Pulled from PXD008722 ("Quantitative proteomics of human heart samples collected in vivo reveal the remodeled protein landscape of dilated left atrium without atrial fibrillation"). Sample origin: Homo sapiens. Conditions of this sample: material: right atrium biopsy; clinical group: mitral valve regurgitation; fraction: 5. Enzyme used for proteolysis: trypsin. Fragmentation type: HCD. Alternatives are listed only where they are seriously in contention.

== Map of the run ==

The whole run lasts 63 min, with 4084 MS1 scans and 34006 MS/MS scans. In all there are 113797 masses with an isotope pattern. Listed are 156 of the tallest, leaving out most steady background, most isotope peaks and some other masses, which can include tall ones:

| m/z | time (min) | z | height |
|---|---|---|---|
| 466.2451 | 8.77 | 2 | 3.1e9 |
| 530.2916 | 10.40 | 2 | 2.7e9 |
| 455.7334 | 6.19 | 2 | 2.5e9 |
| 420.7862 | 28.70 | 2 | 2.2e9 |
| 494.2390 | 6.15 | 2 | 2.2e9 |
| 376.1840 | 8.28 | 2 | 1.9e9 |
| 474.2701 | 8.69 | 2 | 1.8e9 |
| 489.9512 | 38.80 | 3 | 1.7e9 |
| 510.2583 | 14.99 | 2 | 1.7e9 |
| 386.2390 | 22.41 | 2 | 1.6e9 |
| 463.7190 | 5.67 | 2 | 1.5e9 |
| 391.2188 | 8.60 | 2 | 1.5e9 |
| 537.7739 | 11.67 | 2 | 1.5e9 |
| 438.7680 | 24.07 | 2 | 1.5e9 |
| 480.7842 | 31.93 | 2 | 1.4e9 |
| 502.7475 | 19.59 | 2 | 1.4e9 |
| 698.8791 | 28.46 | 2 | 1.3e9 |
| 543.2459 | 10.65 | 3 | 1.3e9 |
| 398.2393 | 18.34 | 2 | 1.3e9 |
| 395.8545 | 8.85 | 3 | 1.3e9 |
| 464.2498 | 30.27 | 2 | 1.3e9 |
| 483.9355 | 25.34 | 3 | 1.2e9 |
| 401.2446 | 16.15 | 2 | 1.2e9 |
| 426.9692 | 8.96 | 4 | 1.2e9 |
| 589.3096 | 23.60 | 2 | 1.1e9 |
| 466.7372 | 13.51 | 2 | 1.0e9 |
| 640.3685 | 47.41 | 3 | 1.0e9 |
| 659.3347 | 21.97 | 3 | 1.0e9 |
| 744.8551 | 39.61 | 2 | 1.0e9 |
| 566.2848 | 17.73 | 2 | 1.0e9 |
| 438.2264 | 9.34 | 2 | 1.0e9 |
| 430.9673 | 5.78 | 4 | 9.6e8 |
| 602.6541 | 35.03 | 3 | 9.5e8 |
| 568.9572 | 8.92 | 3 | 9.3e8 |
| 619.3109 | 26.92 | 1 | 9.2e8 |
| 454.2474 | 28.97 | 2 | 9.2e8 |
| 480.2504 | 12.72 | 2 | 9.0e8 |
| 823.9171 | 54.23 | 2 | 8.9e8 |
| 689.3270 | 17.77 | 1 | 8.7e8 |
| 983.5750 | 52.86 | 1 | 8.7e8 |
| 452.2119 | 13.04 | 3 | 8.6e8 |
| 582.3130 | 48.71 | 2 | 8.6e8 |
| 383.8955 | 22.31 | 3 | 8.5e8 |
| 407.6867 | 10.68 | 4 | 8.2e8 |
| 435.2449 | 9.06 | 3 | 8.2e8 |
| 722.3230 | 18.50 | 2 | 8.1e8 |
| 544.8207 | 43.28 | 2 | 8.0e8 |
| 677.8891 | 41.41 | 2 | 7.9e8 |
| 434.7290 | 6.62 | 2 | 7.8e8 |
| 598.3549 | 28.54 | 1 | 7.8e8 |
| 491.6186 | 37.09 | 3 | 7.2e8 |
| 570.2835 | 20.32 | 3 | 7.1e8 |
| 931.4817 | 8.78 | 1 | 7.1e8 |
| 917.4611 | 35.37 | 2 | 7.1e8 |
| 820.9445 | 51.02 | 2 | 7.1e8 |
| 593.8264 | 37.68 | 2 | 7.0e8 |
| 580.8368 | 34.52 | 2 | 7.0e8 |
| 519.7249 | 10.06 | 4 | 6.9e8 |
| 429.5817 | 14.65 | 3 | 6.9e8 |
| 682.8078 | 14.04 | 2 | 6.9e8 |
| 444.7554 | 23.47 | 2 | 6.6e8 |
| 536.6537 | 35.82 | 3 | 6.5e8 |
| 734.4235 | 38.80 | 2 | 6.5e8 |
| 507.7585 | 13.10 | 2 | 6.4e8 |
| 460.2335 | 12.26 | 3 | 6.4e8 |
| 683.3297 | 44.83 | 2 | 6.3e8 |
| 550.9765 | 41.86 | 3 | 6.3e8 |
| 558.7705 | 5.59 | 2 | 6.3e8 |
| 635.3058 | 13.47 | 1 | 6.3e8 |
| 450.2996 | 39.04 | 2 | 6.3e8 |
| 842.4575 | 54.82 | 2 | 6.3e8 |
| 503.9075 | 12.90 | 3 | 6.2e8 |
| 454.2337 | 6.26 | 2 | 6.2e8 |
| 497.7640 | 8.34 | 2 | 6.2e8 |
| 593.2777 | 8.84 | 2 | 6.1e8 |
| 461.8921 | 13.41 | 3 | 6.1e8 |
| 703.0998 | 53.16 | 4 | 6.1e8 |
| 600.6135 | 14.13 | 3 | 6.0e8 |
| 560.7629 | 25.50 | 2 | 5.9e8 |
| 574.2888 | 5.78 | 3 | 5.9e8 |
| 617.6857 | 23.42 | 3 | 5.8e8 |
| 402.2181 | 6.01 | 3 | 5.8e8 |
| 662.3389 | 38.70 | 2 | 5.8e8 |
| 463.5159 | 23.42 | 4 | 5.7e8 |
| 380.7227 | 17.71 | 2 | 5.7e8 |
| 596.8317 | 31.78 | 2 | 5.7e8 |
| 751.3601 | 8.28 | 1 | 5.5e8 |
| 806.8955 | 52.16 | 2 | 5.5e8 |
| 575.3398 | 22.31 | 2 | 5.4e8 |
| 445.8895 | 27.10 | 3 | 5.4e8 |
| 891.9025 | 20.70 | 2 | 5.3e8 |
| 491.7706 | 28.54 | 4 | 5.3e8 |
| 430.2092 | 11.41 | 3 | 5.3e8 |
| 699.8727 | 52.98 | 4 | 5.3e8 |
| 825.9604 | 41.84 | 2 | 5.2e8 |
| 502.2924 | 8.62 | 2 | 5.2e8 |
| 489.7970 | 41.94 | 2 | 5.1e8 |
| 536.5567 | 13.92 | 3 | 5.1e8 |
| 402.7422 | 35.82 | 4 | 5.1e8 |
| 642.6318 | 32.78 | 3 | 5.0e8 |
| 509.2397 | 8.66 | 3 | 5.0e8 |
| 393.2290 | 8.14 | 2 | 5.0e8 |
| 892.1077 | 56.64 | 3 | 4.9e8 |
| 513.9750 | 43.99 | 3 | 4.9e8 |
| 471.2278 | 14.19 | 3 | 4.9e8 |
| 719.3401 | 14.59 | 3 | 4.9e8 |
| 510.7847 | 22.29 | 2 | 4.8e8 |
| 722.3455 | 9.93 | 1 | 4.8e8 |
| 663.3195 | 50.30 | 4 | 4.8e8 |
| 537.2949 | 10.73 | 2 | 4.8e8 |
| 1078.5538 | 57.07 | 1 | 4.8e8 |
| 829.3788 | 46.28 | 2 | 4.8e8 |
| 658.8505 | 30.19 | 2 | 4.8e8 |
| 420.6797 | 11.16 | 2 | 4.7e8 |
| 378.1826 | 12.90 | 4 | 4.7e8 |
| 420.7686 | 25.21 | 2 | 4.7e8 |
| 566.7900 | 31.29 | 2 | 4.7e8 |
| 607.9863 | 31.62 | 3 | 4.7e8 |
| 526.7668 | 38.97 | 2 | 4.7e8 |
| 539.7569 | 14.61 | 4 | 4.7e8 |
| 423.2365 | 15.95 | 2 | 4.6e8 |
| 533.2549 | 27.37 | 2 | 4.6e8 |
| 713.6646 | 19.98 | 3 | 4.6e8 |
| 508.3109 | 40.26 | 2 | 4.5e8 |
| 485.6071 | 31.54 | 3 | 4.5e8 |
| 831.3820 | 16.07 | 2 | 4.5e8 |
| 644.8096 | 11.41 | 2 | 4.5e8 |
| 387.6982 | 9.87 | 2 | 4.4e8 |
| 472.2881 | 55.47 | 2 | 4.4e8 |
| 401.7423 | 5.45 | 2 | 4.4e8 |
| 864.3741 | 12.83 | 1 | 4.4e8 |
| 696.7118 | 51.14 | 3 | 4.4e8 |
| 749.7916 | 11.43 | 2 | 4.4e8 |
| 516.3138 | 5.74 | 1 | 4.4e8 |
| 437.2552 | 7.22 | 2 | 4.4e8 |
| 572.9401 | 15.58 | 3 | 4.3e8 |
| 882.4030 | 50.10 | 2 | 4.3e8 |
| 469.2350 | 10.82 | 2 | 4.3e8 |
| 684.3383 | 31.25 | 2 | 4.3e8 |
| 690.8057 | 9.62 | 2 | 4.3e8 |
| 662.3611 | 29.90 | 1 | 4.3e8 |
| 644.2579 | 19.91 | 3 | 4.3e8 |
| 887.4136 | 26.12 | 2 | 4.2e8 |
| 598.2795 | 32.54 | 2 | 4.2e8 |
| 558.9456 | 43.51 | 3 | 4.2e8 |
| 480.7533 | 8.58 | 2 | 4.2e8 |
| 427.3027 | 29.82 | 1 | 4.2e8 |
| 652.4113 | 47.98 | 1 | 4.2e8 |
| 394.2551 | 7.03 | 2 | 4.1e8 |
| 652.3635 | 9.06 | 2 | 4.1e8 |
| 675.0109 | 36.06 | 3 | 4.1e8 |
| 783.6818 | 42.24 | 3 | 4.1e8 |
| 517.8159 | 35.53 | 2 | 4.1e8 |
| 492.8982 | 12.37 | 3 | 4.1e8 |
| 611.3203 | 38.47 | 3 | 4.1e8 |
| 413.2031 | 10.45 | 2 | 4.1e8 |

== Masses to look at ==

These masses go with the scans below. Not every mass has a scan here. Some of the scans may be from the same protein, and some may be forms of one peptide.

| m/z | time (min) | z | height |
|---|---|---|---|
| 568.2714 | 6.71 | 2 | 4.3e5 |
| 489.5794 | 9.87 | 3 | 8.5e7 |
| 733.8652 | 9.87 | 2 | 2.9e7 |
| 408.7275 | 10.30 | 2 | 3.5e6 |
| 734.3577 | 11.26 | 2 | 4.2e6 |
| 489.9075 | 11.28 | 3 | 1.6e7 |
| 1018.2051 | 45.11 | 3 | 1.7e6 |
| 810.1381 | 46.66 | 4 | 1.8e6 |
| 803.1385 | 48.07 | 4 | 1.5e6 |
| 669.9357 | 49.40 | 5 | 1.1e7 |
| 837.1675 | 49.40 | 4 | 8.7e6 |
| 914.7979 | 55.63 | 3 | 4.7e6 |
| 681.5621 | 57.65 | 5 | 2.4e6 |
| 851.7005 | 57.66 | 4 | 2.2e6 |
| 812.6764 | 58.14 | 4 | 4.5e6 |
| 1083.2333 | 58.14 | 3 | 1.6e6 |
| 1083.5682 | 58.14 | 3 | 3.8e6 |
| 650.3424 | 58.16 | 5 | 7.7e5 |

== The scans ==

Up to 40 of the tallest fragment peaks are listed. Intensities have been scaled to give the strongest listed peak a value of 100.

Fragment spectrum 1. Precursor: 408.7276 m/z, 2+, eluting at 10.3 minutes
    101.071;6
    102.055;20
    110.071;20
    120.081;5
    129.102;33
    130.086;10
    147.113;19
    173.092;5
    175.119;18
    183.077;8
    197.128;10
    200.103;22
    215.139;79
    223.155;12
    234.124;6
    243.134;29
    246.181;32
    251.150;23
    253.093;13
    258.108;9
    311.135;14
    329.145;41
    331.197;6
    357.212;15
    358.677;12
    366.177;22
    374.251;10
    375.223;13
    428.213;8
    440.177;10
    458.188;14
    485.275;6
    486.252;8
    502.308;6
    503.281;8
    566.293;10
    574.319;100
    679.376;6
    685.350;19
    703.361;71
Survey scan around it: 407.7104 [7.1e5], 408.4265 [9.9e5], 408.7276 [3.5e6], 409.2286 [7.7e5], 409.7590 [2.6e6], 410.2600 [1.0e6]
Suggested sequence: LEAQEVK
Posterior probability: 99%
Also possible: none
Source protein: F-box only protein 40 (FBXO40, Q9UH90)
Identified fragments:
147.113: y1
246.181: y2
375.223: y3
503.281: y4
574.319: y5
703.361: y6
243.134: b2
129.102: y1-H2O
130.086: y1-NH3
357.212: y3-H2O
485.275: y4-H2O
486.252: y4-NH3
685.350: y6-H2O
215.139: a2
200.103: int(AQ)
258.108: int(QE)
311.135: int(EAQ-H2O)
329.145: int(EAQ)
428.213: int(AQEV)
458.188: int(EAQE)
101.071: imm Q
102.055: imm E

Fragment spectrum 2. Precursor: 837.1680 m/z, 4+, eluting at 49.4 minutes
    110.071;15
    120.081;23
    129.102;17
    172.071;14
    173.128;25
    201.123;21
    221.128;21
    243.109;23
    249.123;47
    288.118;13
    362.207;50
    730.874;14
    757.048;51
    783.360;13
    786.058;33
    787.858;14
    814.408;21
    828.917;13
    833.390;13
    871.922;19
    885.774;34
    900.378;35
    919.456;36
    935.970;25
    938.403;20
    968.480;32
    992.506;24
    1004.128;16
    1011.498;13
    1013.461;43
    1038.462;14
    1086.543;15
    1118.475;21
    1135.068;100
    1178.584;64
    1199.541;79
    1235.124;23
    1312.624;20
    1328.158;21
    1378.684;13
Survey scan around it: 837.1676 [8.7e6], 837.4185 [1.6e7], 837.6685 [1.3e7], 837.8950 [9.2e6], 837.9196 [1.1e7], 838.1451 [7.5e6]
Suggested sequence: VTNGAFTGEISPGMIKDC[+57.0215]GATWVVLGHSERR
Posterior probability: 90%
Also possible: none
Source protein: Triosephosphate isomerase (TPI1, P60174)
Identified fragments:
814.408: y14^2
871.922: y15^2
935.970: y16^2
992.506: y17^2
1086.543: y19^2
1135.068: y20^2
757.048: y20^3
1178.584: y21^2
786.058: y21^3
1235.124: y22^2
1328.158: y24^2
885.774: y24^3
1378.684: y25^2
919.456: y25^3
968.480: y26^3
201.123: b2
173.128: a2
172.071: int(NG)
221.128: int(FT-CO)
243.109: int(NGA)
249.123: int(FT)
288.118: int(TGE)
110.071: imm H
120.081: imm F

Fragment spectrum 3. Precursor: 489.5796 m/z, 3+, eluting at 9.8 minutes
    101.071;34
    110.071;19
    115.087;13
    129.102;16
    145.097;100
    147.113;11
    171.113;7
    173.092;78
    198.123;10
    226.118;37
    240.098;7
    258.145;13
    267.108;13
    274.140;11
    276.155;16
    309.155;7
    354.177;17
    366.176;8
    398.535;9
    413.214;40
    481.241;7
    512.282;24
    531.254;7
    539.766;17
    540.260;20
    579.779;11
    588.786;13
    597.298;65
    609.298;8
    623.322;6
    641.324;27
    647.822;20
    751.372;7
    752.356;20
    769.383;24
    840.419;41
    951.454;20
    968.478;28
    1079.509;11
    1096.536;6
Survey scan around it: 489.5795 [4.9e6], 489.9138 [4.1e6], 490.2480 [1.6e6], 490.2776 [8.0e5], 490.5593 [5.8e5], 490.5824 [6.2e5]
Suggested sequence: TATPQQAQEVHEK
Posterior probability: 99%
Also possible: none
Source protein: Triosephosphate isomerase (TPI1, P60174)
Identified fragments:
147.113: y1
276.155: y2
413.214: y3
512.282: y4
641.324: y5
769.383: y6
840.419: y7
968.478: y8
1096.536: y9
597.298: y10^2
398.535: y10^3
647.822: y11^2
173.092: b2
274.140: b3
129.102: y1-H2O
258.145: y2-H2O
751.372: y6-H2O
752.356: y6-NH3
951.454: y8-NH3
1079.509: y9-NH3
539.766: y9-H2O^2
540.260: y9-NH3^2
588.786: y10-NH3^2
481.241: b5-H2O
609.298: b6-H2O
145.097: a2
198.123: int(PQ-CO)
226.118: int(PQ)
267.108: int(HE)
354.177: int(PQQ)
366.176: int(EVH)
101.071: imm Q
110.071: imm H

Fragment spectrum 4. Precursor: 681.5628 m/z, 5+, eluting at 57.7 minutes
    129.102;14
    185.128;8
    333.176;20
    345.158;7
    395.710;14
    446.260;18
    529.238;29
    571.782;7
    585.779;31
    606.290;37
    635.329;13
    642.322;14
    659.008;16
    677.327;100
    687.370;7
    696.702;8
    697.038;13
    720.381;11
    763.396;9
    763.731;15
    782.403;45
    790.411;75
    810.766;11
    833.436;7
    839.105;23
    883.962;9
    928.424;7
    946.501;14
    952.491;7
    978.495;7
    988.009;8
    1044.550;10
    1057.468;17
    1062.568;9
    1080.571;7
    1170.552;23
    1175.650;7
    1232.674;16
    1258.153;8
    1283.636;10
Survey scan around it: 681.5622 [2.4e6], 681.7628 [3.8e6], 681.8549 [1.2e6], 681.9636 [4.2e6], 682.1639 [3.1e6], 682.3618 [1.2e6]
Suggested sequence: RHVFGESDELIGQKVAHALAEGLGVIAC[+57.0215]IGEK
Posterior probability: 99%
Also possible: none
Source protein: Triosephosphate isomerase (TPI1, P60174)
Identified fragments:
333.176: y3
446.260: y4
606.290: y5
677.327: y6
790.411: y7
395.710: y7^2
946.501: y9
928.424: b8
1057.468: b9
529.238: b9^2
1170.552: b10
585.779: b10^2
1283.636: b11
642.322: b11^2
883.962: b16^2
952.491: b17^2
635.329: b17^3
988.009: b18^2
659.008: b18^3
1044.550: b19^2
696.702: b19^3
720.381: b20^3
763.396: b21^3
782.403: b22^3
1258.153: b24^2
839.105: b24^3
129.102: y1-H2O
185.128: int(AL)
345.158: int(IAC[+57.0215])
697.038: b19^3 13C
763.731: b21^3 13C

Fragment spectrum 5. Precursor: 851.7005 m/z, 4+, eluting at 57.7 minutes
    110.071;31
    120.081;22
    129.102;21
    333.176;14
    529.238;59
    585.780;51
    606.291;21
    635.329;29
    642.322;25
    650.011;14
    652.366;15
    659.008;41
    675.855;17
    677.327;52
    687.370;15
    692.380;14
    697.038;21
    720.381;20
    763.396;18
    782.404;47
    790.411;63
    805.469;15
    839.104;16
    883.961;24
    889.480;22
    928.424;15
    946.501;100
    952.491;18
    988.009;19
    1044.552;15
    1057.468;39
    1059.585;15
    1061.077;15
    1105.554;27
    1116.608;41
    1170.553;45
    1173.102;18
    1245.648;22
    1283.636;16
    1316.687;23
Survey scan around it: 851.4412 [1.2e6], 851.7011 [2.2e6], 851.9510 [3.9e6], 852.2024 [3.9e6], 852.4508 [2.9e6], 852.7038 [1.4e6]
The same neutral mass as scan 4, at another charge and at about the same time. Recurring here: scan 4's b21^3, b22^3, b24^3, y3, y5, y6, y7 and y9.
Suggested sequence: RHVFGESDELIGQKVAHALAEGLGVIAC[+57.0215]IGEK
Posterior probability: 99%
Also possible: none
Source protein: Triosephosphate isomerase (TPI1, P60174)
Identified fragments:
333.176: y3
606.291: y5
677.327: y6
790.411: y7
889.480: y8
946.501: y9
1059.585: y10
1116.608: y11
1245.648: y12
1316.687: y13
1061.077: y21^2
928.424: b8
1057.468: b9
529.238: b9^2
1170.553: b10
585.780: b10^2
1283.636: b11
642.322: b11^2
883.961: b16^2
952.491: b17^2
635.329: b17^3
988.009: b18^2
659.008: b18^3
1044.552: b19^2
720.381: b20^3
763.396: b21^3
1173.102: b22^2
782.404: b22^3
839.104: b24^3
129.102: y1-H2O
110.071: imm H
120.081: imm F

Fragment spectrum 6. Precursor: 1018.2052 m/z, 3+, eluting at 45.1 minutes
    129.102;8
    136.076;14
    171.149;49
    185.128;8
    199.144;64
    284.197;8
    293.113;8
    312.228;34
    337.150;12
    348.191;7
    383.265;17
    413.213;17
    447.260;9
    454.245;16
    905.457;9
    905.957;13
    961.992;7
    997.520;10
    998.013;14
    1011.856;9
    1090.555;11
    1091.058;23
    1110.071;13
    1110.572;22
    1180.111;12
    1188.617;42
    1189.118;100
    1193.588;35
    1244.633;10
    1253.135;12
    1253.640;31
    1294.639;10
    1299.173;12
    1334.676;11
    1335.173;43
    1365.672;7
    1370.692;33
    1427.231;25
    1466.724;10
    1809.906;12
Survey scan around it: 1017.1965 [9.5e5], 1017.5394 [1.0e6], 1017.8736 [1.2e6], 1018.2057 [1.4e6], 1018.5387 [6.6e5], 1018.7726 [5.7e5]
Suggested sequence: VVLAYEPVWAIGTGKTATPQQAQEVHEK picked at isotope +2
Posterior probability: 99%
Also possible: none
Source protein: Triosephosphate isomerase (TPI1, P60174)
Identified fragments:
413.213: y3
1193.588: y10
1294.639: y11
1365.672: y12
1466.724: y13
1809.906: y17
905.457: y17^2
961.992: y18^2
997.520: y19^2
1090.555: y20^2
1188.617: y22^2
1253.135: y23^2
1334.676: y24^2
199.144: b2
312.228: b3
383.265: b4
129.102: y1-H2O
1180.111: y22-NH3^2
1244.633: y23-NH3^2
171.149: a2
1011.856: precursor-NH3^3
185.128: int(LA)
284.197: int(VLA)
293.113: int(YE)
348.191: int(LAY)
447.260: int(VLAY)
454.245: int(PVWA)
136.076: imm Y
905.957: y17^2 13C
998.013: y19^2 13C
1091.058: y20^2 13C
1189.118: y22^2 13C
1253.640: y23^2 13C
1335.173: y24^2 13C

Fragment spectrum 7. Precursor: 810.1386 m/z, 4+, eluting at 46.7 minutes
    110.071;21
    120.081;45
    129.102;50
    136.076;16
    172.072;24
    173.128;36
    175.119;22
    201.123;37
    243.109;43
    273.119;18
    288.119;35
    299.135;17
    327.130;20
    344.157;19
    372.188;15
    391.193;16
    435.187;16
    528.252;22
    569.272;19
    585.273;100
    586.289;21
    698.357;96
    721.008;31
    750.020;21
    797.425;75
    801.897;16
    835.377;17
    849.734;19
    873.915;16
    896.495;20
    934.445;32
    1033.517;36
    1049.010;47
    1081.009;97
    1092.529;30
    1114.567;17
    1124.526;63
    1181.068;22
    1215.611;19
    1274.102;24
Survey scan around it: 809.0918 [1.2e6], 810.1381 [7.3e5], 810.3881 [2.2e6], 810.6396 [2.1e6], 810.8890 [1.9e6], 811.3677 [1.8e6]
Against scan 2, this peptide measures about 108.12 Da lighter. Recurring here: scan 2's b2. Moved by the same mass, divided by the ion's charge: scan 2's y20^2 to 1081.009 (y19^2 here), y20^3 to 721.008 (y19^3 here), y21^2 to 1124.526 (y20^2 here), y21^3 to 750.020 (y20^3 here), y22^2 to 1181.068 (y21^2 here).
Suggested sequence: VTNGAFTGEISPGM[+15.9949]IKDC[+57.0215]GATW[+31.9898]VVLGHSER
Posterior probability: 55%
Also possible: VTNGAFTGEISP[+15.9949]GMIKDC[+57.0215]GATW[+31.9898]VVLGHSER, probability 35%
The doubt is over which residue is modified.
Source protein: Triosephosphate isomerase (TPI1, P60174)
Identified fragments, assuming the first:
175.119: y1
391.193: y3
528.252: y4
585.273: y5
698.357: y6
797.425: y7
896.495: y8
1114.567: y9
1215.611: y10
873.915: y15^2
1081.009: y19^2
721.008: y19^3
1124.526: y20^2
750.020: y20^3
1181.068: y21^2
1274.102: y23^2
849.734: y23^3
201.123: b2
372.188: b4
1049.010: y19-CH4SO^2
1092.529: y20-CH4SO^2
801.897: b16-NH3^2
173.128: a2
172.072: int(NG)
243.109: int(NGA)
273.119: int(TNG)
288.119: int(TGE)
344.157: int(TNGA)
435.187: int(FTGE)
110.071: imm H
120.081: imm F

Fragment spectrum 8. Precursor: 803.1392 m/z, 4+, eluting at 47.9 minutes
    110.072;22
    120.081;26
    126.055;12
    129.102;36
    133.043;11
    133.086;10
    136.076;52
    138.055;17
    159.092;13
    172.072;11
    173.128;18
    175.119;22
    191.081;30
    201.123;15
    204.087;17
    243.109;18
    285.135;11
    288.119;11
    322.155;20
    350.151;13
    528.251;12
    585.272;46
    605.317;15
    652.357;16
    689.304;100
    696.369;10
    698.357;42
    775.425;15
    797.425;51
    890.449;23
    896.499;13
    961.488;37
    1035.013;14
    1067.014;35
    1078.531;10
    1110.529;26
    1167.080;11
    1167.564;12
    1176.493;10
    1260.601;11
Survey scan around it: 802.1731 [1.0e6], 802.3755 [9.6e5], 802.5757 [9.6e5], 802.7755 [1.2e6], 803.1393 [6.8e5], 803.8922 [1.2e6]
Suggested sequence: VTNGAFTGEISPGM[+15.9949]IKDC[+57.0215]GATW[+3.9949]VVLGHSER
Posterior probability: 25%
Also possible: VTNGAFTGEISP[+15.9949]GMIKDC[+57.0215]GATW[+3.9949]VVLGHSER, probability 10%
The doubt is over which residue is modified.
Source protein: Triosephosphate isomerase (TPI1, P60174), if the peptide is right
Identified fragments, assuming the first:
175.119: y1
528.251: y4
585.272: y5
698.357: y6
797.425: y7
896.499: y8
1067.014: y19^2
1110.529: y20^2
1167.080: y21^2
201.123: b2
1035.013: y19-CH4SO^2
1078.531: y20-CH4SO^2
173.128: a2
243.109: int(NGA)
288.119: int(TGE)
110.072: imm H
120.081: imm F
133.043: imm C(cam)
159.092: imm W

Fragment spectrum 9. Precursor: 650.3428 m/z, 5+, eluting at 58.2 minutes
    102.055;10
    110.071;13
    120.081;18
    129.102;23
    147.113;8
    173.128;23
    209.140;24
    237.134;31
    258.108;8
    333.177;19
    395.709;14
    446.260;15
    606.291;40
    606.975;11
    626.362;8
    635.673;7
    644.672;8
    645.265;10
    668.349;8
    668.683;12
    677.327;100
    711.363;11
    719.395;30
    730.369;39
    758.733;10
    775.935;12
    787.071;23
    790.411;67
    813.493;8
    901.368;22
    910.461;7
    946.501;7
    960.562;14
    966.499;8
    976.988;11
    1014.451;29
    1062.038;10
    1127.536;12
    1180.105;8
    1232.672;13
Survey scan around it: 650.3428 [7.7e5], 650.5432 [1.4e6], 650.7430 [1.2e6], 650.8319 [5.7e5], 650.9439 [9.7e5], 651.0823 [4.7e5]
Against scan 5, this peptide measures about 156.10 Da lighter. Recurring here: that scan's y3, y5, y6, y7 and y9. Shifted by that mass, divided by the ion's charge: scan 5's b9 to 901.368 (b8 here), b10 to 1014.451 (b9 here), b11 to 1127.536 (b10 here), b18^3 to 606.975 (b17^3 here), b19^2 to 966.499 (b18^2 here).
Suggested sequence: HVFGESDELIGQKVAHALAEGLGVIAC[+57.0215]IGEK
Posterior probability: 99%
Also possible: none
Source protein: Triosephosphate isomerase (TPI1, P60174)
Identified fragments:
147.113: y1
333.177: y3
446.260: y4
606.291: y5
677.327: y6
790.411: y7
395.709: y7^2
946.501: y9
237.134: b2
901.368: b8
1014.451: b9
1127.536: b10
606.975: b17^3
966.499: b18^2
644.672: b18^3
668.349: b19^3
711.363: b20^3
730.369: b21^3
1180.105: b23^2
787.071: b23^3
129.102: y1-H2O
209.140: a2
258.108: int(AEG)
102.055: imm E
110.071: imm H
120.081: imm F
668.683: b19^3 13C

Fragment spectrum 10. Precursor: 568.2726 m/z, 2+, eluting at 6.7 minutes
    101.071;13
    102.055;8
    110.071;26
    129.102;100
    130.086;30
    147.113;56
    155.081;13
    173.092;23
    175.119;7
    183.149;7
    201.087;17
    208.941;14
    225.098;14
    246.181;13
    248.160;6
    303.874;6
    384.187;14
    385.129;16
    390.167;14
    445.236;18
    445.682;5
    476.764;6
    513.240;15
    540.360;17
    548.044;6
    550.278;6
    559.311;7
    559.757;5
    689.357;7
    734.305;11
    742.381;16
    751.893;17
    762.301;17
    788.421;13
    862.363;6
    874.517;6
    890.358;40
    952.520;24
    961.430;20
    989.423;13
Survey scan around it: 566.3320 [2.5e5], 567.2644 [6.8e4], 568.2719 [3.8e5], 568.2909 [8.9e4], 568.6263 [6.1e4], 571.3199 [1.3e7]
Suggested sequence: no reliable match

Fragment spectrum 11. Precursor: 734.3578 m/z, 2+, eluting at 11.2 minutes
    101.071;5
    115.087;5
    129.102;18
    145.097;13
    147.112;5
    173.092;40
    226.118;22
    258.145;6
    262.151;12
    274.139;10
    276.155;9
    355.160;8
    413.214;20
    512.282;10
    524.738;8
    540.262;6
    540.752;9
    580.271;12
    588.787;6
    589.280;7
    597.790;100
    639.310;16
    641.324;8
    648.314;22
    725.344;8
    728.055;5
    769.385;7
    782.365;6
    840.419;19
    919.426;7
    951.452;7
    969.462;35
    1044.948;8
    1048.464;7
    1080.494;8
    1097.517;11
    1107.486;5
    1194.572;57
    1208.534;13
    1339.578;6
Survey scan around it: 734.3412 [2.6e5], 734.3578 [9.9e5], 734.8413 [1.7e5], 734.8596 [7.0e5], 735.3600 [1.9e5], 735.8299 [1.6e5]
Against scan 3, the neutral mass is about 0.98 Da heavier. The peaks in common include scan 3's b3, y1, y2, y3, y4, y5, y6 and y7. Moved by the same mass, divided by the ion's charge: scan 3's y8 to 969.462, y9 to 1097.517, y10^2 to 597.790, y11^2 to 648.314.
Suggested sequence: TATPQQ[+0.9840]AQEVHEK
Posterior probability: 98%
Also possible: none
Source protein: Triosephosphate isomerase (TPI1, P60174)
Identified fragments:
147.112: y1
276.155: y2
413.214: y3
512.282: y4
641.324: y5
769.385: y6
840.419: y7
969.462: y8
1097.517: y9
1194.572: y10
597.790: y10^2
648.314: y11^2
173.092: b2
274.139: b3
129.102: y1-H2O
258.145: y2-H2O
951.452: y8-H2O
1080.494: y9-NH3
540.262: y9-H2O^2
540.752: y9-NH3^2
588.787: y10-H2O^2
589.280: y10-NH3^2
639.310: y11-H2O^2
145.097: a2
725.344: precursor-H2O^2
226.118: int(PQ)
355.160: int(PQQ[+0.9840])
101.071: imm Q

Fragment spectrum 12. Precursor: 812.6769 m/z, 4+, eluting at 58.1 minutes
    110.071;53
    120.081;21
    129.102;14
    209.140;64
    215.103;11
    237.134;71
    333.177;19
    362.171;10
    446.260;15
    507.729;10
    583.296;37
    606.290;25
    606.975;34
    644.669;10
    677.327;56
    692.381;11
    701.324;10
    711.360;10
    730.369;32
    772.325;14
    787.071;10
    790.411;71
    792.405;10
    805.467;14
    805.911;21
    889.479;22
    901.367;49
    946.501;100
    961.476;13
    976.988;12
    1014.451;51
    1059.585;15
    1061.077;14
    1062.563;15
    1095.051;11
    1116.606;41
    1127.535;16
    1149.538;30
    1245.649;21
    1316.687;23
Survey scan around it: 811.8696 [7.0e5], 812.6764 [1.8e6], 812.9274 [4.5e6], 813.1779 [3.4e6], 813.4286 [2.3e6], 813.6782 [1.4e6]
The same neutral mass as scan 9, at another charge and at about the same time. Recurring here: scan 9's b21^3, b23^3, y3, y4, y5, y6, y7 and y9.
Suggested sequence: HVFGESDELIGQKVAHALAEGLGVIAC[+57.0215]IGEK
Posterior probability: 99%
Also possible: none
Source protein: Triosephosphate isomerase (TPI1, P60174)
Identified fragments:
333.177: y3
446.260: y4
606.290: y5
677.327: y6
790.411: y7
889.479: y8
946.501: y9
1059.585: y10
1116.606: y11
1245.649: y12
1316.687: y13
1061.077: y21^2
237.134: b2
772.325: b7
901.367: b8
1014.451: b9
507.729: b9^2
1127.535: b10
805.911: b15^2
583.296: b16^3
606.975: b17^3
644.669: b18^3
711.360: b20^3
1095.051: b21^2
730.369: b21^3
787.071: b23^3
129.102: y1-H2O
209.140: a2
110.071: imm H
120.081: imm F

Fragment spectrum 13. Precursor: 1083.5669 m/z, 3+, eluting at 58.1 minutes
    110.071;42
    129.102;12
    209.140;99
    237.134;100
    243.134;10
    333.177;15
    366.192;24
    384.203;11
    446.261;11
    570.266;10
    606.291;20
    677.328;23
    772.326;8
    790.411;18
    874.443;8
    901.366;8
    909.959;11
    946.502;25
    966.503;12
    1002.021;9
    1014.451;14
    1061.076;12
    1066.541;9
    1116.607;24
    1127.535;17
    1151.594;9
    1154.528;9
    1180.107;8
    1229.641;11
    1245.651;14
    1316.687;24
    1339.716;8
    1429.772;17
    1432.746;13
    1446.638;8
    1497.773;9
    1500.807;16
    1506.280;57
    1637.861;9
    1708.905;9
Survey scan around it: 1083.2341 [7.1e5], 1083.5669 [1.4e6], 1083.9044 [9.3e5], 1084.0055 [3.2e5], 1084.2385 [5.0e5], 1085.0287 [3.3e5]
Suggested sequence: HVFGESDELIGQKVAHALAEGLGVIAC[+57.0215]IGEK picked at isotope +1
Posterior probability: 99%
Also possible: none
Source protein: Triosephosphate isomerase (TPI1, P60174)
Identified fragments:
333.177: y3
446.261: y4
606.291: y5
677.328: y6
790.411: y7
946.502: y9
1116.607: y11
1245.651: y12
1316.687: y13
1429.772: y14
1500.807: y15
1637.861: y16
1708.905: y17
1061.076: y21^2
1339.716: y26^2
1432.746: y28^2
1506.280: y29^2
237.134: b2
384.203: b3
570.266: b5
772.326: b7
901.366: b8
1014.451: b9
1127.535: b10
874.443: b16^2
909.959: b17^2
966.503: b18^2
1002.021: b19^2
1066.541: b20^2
1151.594: b22^2
1180.107: b23^2
1229.641: b24^2
129.102: y1-H2O
1497.773: y29-NH3^2
366.192: b3-H2O
209.140: a2
243.134: int(EL)
110.071: imm H

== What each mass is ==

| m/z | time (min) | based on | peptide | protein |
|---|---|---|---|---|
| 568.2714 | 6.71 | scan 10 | unlabelled | - |
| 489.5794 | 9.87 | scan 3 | TATPQQAQEVHEK | TPI1 |
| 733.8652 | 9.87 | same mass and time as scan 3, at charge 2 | TATPQQAQEVHEK | TPI1 |
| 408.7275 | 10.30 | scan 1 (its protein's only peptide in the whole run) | LEAQEVK | FBXO40 (rests on one peptide) |
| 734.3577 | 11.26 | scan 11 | TATPQQ[+0.9840]AQEVHEK | TPI1 |
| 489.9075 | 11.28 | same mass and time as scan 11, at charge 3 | TATPQQ[+0.9840]AQEVHEK | TPI1 |
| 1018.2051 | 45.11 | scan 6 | VVLAYEPVWAIGTGKTATPQQAQEVHEK picked at isotope +2 | TPI1 |
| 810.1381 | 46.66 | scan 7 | VTNGAFTGEISPGM[+15.9949]IKDC[+57.0215]GATW[+31.9898]VVLGHSER (site uncertain) | TPI1 |
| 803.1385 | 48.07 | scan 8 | VTNGAFTGEISPGM[+15.9949]IKDC[+57.0215]GATW[+3.9949]VVLGHSER (only a guess) | TPI1, if the peptide is right |
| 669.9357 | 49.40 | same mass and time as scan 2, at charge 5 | VTNGAFTGEISPGMIKDC[+57.0215]GATWVVLGHSERR | TPI1 |
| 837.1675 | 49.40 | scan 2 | VTNGAFTGEISPGMIKDC[+57.0215]GATWVVLGHSERR | TPI1 |
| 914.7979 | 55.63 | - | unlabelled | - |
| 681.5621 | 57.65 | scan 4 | RHVFGESDELIGQKVAHALAEGLGVIAC[+57.0215]IGEK | TPI1 |
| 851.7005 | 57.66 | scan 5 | RHVFGESDELIGQKVAHALAEGLGVIAC[+57.0215]IGEK | TPI1 |
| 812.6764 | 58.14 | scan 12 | HVFGESDELIGQKVAHALAEGLGVIAC[+57.0215]IGEK | TPI1 |
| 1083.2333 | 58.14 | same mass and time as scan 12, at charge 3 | HVFGESDELIGQKVAHALAEGLGVIAC[+57.0215]IGEK | TPI1 |
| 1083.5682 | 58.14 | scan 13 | HVFGESDELIGQKVAHALAEGLGVIAC[+57.0215]IGEK picked at isotope +1 | TPI1 |
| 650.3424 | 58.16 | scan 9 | HVFGESDELIGQKVAHALAEGLGVIAC[+57.0215]IGEK | TPI1 |

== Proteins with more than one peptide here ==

- Scans 2, 3, 4, 5, 6, 7, 9, 11, 12 and 13: 6 peptides of Triosephosphate isomerase (TPI1, P60174). These scans cover residues 70-131 and 161-188 of its 249 residues. Scan 8 may belong here too.